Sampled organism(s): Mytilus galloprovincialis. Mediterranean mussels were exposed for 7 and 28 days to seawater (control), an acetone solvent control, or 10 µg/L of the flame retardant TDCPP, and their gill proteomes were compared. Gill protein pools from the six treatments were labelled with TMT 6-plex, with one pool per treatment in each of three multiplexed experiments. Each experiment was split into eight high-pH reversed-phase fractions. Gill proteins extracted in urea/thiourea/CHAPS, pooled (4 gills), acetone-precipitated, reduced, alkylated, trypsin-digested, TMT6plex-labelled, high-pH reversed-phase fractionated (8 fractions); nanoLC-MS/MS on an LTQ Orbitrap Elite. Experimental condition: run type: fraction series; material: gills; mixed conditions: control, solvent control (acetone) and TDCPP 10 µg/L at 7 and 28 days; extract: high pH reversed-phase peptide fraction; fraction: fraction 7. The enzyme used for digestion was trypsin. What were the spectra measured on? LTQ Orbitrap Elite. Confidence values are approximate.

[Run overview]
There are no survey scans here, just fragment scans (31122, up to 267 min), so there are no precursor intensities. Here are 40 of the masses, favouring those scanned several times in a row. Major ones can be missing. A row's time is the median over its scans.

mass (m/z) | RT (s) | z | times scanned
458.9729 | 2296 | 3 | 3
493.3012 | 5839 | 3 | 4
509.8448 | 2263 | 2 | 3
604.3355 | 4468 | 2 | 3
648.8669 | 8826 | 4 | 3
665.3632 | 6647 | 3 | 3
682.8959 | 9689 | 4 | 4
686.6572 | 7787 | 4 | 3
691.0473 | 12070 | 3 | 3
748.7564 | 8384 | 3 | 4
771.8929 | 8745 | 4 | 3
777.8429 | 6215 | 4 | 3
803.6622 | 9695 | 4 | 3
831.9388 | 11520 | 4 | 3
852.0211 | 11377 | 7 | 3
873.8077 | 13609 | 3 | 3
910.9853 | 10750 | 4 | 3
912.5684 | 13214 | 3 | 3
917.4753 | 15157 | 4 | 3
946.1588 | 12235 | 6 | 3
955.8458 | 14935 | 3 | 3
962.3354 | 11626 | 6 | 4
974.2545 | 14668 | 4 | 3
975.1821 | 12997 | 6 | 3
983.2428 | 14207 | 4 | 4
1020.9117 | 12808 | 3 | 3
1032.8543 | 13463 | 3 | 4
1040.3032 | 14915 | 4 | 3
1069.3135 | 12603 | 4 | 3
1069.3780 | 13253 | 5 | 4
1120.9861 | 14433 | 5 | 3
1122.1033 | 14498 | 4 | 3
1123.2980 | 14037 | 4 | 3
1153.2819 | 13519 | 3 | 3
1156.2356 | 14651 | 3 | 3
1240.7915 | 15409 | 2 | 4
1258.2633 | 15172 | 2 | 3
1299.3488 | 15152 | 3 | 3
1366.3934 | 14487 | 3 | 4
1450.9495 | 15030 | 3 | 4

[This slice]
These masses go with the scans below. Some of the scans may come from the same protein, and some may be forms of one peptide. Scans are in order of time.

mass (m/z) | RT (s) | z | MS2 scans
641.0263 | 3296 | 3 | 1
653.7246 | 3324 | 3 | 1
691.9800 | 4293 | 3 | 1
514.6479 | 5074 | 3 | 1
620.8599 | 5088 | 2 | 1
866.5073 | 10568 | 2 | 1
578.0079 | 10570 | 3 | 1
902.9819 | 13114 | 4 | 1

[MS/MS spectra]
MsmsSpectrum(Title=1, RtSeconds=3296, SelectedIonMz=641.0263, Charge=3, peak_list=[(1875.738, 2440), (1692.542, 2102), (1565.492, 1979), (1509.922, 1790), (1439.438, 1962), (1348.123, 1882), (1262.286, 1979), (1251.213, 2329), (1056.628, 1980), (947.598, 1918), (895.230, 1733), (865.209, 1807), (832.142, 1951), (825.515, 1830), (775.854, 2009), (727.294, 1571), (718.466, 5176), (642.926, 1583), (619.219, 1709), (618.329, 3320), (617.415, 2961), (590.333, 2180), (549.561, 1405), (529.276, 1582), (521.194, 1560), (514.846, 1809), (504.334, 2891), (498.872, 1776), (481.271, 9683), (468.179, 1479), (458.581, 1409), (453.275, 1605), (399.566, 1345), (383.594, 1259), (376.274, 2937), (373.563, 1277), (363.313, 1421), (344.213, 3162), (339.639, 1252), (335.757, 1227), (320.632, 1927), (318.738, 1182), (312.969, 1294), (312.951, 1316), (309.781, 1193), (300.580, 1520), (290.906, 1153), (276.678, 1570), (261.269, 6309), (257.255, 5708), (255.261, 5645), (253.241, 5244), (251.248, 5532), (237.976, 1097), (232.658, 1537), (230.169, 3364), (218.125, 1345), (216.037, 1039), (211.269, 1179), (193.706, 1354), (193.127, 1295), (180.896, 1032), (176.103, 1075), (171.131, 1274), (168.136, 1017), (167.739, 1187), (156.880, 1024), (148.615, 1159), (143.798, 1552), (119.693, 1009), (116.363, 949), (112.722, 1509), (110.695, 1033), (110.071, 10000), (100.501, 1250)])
Peak labels: y1 = 376.274; y2 = 504.334; y3 = 617.415; y4 = 718.466; b1 = 344.213; b2 = 481.271; b3 = 618.329; a2 = 453.275; a3 = 590.333; imm H = 110.071; intact tag = 230.169
Possible identities: {"[+229.1629]-NHHLGNSDVTLQK[+229.1629]": "85%"}
Protein: Uncharacterized protein (MGAL_10B080878, A0A8B6C6B4)

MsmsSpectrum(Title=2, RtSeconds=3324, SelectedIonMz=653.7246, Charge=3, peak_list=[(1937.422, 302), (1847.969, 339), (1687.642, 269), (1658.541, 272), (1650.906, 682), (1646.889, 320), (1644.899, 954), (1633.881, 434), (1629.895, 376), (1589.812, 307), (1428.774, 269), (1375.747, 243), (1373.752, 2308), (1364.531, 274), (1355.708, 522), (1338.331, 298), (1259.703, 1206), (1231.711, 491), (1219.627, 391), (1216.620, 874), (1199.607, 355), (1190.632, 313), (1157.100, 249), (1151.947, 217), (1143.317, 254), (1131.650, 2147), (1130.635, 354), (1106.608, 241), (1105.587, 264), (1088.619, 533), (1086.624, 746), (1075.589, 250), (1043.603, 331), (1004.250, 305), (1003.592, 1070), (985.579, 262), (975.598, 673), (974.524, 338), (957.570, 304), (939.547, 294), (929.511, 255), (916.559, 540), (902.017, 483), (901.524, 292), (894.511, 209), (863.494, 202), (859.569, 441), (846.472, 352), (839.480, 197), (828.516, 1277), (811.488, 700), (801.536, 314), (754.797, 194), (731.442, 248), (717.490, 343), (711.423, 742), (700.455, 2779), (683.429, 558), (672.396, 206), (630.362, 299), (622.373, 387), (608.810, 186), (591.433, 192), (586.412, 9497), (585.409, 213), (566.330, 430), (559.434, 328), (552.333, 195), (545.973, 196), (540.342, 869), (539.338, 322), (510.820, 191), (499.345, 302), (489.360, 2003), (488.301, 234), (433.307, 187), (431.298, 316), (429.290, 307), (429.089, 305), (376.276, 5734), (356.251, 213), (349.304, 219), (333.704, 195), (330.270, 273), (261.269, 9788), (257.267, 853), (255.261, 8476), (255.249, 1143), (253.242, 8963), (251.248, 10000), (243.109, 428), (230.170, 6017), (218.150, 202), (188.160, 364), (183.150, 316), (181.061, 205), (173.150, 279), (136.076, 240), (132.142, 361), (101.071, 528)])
Peak labels: y1 = 376.276; y2 = 489.360; y3 = 586.412; y4 = 700.455; y5 = 828.516; y7 = 1043.603; y8 = 1130.635; b4 = 916.559; b5 = 1003.592; b6 = 1131.650; b6(2+) = 566.330; b7 = 1259.703; b7(2+) = 630.362; b8 = 1373.752; y4-17 = 683.429; y5-17 = 811.488; y6-17 = 939.547; y10-17 = 1355.708; b5-18 = 985.579; a1 = 559.434; a3 = 801.536; a5 = 975.598; a7 = 1231.711; imm Q = 101.071; intact tag = 230.170
Possible identities: {"[+229.1629]-K[+229.1629]NQSSQQNPLK[+229.1629]": "99%"}
Protein: Uncharacterized protein (MGAL_10B080878, A0A8B6C6B4)

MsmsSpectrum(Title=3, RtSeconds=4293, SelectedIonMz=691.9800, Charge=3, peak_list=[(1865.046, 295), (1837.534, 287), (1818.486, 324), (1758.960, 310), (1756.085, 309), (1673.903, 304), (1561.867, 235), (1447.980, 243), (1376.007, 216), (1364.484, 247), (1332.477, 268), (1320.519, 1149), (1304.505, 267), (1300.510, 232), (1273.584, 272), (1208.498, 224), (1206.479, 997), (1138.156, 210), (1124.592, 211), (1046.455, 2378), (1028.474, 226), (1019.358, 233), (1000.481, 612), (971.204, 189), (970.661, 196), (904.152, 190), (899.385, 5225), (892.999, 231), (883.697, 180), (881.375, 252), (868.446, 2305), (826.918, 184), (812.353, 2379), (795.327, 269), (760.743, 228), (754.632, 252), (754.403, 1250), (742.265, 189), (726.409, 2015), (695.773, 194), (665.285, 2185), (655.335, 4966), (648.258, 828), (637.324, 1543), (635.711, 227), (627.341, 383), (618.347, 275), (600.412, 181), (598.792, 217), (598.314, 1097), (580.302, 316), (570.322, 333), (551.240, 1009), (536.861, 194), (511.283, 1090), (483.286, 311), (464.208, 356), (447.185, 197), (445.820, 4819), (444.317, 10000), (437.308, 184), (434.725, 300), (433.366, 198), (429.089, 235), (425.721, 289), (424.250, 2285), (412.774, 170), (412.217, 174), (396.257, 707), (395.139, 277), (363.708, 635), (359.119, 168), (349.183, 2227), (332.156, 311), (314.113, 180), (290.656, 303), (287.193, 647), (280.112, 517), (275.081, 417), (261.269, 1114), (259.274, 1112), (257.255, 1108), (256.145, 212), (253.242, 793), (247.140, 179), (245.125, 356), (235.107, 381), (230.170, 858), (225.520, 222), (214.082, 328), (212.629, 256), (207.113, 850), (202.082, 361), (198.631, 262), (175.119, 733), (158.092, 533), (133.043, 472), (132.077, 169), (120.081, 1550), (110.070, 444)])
Peak labels: y1 = 175.119; y3 = 349.183; y4 = 464.208; y5 = 551.240; y6 = 665.285; y7 = 812.353; y8 = 899.385; y9 = 1046.455; y10 = 1206.479; y11 = 1320.519; b1 = 287.193; b2 = 424.250; b2(2+) = 212.629; b3 = 511.283; b3(2+) = 256.145; b4 = 598.314; b5 = 655.335; b6 = 754.403; b7 = 868.446; b7(2+) = 434.725; b8 = 1028.474; y1-17 = 158.092; y2-17 = 245.125; y3-17 = 332.156; y4-17 = 447.185; y6-17 = 648.258; y7-17 = 795.327; y8-18 = 881.375; b3-18(2+) = 247.140; b4-18 = 580.302; b4-18(2+) = 290.656; b5-18 = 637.324; b7-18(2+) = 425.721; a2 = 396.257; a3 = 483.286; a4 = 570.322; a5 = 627.341; a6 = 726.409; a8 = 1000.481; int NS = 202.082; int FS-28 = 207.113; int FS = 235.107; int NC[+57.0215] = 275.081; int C[+57.0215]FS = 395.139; imm H = 110.070; imm F = 120.081; imm C(cam) = 133.043; intact tag = 230.170
Possible identities: {"[+229.1629]-GHSSGVNC[+57.0215]FSFNSDSSR": "99%"}
Protein: Transducin beta-like protein 2 (MGAL_10B073815, A0A8B6FIK6)

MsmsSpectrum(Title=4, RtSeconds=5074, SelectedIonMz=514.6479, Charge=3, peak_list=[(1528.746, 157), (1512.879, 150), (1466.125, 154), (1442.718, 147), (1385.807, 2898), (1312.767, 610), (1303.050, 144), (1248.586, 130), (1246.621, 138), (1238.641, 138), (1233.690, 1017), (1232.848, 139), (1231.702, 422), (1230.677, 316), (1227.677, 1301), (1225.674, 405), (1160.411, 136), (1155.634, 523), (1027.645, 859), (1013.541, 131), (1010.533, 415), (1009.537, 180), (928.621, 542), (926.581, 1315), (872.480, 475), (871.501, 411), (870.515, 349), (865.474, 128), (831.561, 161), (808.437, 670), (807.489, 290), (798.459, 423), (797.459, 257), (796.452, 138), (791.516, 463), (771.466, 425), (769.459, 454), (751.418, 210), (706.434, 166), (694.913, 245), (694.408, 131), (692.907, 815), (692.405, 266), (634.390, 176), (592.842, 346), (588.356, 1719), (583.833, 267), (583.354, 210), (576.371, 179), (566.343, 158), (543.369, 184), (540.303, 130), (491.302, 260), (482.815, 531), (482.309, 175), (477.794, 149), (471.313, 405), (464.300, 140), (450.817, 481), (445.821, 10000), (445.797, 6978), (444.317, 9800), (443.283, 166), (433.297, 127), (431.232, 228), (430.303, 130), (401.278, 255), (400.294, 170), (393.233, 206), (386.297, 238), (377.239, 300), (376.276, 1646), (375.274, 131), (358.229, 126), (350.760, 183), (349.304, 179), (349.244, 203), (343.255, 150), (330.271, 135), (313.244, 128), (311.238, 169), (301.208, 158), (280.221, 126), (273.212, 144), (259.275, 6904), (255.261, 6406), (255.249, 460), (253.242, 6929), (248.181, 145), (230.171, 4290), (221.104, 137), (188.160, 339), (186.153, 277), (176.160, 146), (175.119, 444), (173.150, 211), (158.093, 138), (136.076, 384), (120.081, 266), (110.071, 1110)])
Peak labels: y1 = 376.276; y2 = 491.302; y3 = 588.356; y4 = 751.418; y5 = 808.437; y6(2+) = 583.354; b1 = 377.239; b3 = 791.516; b4(2+) = 477.794; b6(2+) = 583.833; a1 = 349.244; precursor(2+) = 771.466; imm F = 120.081; imm Y = 136.076; intact tag = 230.171
Possible identities: {"[+229.1629]-FK[+229.1629]GYPDK[+229.1629]": "90%"}
Protein: Uncharacterized protein (MGAL_10B080878, A0A8B6C6B4)

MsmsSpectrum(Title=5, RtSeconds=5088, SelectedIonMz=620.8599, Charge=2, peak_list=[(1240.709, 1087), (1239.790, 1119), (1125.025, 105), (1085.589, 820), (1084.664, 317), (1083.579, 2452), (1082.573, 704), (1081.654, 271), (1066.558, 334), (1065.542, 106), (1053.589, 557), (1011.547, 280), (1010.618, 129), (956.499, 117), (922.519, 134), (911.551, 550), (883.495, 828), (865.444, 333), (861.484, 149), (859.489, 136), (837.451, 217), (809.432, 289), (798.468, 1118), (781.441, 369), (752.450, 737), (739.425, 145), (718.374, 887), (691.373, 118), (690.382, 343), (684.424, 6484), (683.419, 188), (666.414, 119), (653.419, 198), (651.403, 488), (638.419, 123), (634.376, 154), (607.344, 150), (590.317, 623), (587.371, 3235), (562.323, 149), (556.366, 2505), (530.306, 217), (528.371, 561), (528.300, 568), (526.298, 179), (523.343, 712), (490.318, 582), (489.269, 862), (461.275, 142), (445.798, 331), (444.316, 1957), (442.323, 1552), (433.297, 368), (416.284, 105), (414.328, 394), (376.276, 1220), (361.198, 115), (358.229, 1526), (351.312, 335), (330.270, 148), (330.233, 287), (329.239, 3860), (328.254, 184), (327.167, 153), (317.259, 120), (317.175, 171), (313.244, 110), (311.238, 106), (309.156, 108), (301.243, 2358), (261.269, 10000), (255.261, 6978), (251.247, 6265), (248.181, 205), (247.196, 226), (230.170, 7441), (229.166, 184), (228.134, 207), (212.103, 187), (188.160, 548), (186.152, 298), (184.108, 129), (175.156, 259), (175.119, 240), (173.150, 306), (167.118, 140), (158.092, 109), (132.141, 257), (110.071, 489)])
Peak labels: y1 = 376.276; y2 = 433.297; y4 = 651.403; y5 = 752.450; y6 = 883.495; b1 = 358.229; b2 = 489.269; b3 = 590.317; b6 = 865.444; y4-17 = 634.376; a1 = 330.233; a2 = 461.275; a3 = 562.323; a6 = 837.451; precursor = 1240.709; intact tag = 230.170
Possible identities: {"[+229.1629]-QMTAFGK[+229.1629]": "90%"}
Protein: Uncharacterized protein (MGAL_10B039132, A0A8B6E984)

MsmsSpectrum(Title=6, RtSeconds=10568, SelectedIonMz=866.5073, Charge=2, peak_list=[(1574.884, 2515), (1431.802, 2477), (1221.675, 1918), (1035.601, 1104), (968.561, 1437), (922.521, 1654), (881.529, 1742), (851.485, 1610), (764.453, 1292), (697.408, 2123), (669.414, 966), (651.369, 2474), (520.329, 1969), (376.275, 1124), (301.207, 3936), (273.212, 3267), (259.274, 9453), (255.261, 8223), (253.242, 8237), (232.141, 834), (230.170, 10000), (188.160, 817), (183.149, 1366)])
Peak labels: y1 = 376.275; y3 = 520.329; y4 = 651.369; y5 = 764.453; y6 = 851.485; y7 = 922.521; y8 = 1035.601; y10 = 1221.675; y12 = 1431.802; b1 = 301.207; b5 = 697.408; b7 = 881.529; b8 = 968.561; a1 = 273.212; a5 = 669.414; intact tag = 230.170
Possible identities: {"[+229.1629]-APIGELASIMGSK[+229.1629]": "99%"}
Protein: Uncharacterized protein (MGAL_10B080878, A0A8B6C6B4)

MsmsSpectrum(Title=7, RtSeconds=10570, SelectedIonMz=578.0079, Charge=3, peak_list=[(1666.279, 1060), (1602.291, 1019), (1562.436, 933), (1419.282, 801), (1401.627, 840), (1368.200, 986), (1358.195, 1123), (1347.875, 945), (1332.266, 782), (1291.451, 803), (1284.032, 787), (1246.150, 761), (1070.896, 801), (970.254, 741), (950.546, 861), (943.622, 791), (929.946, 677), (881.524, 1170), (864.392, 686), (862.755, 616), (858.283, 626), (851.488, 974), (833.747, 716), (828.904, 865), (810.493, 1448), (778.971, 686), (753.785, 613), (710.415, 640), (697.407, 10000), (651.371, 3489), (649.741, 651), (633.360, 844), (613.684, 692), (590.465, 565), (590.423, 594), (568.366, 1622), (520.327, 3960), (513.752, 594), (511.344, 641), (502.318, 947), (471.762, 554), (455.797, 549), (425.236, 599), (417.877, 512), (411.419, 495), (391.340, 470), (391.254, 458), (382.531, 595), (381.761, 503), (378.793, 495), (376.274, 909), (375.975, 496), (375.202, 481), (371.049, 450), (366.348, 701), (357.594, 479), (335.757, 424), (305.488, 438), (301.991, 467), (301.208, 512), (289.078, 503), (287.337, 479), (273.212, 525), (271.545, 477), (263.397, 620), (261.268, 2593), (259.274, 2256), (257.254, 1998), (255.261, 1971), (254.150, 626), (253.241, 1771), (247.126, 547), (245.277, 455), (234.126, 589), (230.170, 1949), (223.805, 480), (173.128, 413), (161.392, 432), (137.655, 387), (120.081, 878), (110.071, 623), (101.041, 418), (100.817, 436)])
Same neutral mass as scan 6, at another charge and at about the same time. The peaks in common include that scan's b1, b5, b7, y1, y3, y4 and y6.
Peak labels: y1 = 376.274; y3 = 520.327; y4 = 651.371; y6 = 851.488; b1 = 301.208; b3 = 511.344; b4 = 568.366; b5 = 697.407; b6 = 810.493; b7 = 881.524; y3-18 = 502.318; y4-18 = 633.360; b8-18 = 950.546; a1 = 273.212; intact tag = 230.170
Possible identities: {"[+229.1629]-APIGELASIMGSK[+229.1629]": "99%"}
Protein: Uncharacterized protein (MGAL_10B080878, A0A8B6C6B4)

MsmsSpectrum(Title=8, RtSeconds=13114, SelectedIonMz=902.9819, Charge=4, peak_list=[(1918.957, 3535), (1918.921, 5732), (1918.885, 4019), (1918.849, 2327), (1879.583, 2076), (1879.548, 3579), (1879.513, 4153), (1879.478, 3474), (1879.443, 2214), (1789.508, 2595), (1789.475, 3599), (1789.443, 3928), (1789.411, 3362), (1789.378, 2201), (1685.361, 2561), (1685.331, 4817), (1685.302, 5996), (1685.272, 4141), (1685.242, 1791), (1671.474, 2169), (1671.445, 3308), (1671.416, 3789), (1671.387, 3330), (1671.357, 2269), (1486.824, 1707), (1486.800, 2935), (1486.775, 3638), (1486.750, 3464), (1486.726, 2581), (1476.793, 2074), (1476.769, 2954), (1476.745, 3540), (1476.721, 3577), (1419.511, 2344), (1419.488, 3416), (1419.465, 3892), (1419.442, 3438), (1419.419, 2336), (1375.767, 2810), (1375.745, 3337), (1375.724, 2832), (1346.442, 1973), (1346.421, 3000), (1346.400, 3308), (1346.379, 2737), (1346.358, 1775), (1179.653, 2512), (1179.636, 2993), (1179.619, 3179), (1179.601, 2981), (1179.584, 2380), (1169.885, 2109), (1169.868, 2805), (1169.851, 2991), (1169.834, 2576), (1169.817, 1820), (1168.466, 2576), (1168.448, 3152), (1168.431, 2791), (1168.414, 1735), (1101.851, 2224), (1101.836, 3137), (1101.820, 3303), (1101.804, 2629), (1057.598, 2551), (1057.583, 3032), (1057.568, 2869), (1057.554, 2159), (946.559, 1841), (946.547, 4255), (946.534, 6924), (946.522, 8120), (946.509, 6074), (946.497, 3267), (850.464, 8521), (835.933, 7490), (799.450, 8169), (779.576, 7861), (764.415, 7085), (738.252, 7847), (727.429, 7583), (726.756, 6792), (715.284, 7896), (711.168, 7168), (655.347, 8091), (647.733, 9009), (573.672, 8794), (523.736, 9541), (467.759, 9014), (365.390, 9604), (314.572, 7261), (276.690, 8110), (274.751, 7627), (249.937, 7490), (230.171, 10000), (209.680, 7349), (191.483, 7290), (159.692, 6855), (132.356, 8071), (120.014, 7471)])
Peak labels: none made
Possible identities: unidentified

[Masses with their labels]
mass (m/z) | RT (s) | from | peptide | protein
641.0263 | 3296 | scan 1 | [+229.1629]-NHHLGNSDVTLQK[+229.1629] | Uncharacterized protein (A0A8B6C6B4)
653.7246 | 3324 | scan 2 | [+229.1629]-K[+229.1629]NQSSQQNPLK[+229.1629] | Uncharacterized protein (A0A8B6C6B4)
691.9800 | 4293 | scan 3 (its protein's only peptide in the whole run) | [+229.1629]-GHSSGVNC[+57.0215]FSFNSDSSR | Transducin beta-like protein 2 (A0A8B6FIK6) (rests on one peptide)
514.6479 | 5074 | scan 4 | [+229.1629]-FK[+229.1629]GYPDK[+229.1629] | Uncharacterized protein (A0A8B6C6B4)
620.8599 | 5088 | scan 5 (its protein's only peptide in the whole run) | [+229.1629]-QMTAFGK[+229.1629] | Uncharacterized protein (A0A8B6E984) (rests on one peptide)
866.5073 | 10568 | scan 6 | [+229.1629]-APIGELASIMGSK[+229.1629] | Uncharacterized protein (A0A8B6C6B4)
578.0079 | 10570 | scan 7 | [+229.1629]-APIGELASIMGSK[+229.1629] | Uncharacterized protein (A0A8B6C6B4)
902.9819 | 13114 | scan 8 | unknown | -

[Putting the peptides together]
- Scans 1, 2, 4, 6 and 7: 4 peptides of Uncharacterized protein (MGAL_10B080878, A0A8B6C6B4). These scans cover residues 48-54, 92-102, 434-446 and 462-474 of its 624 residues.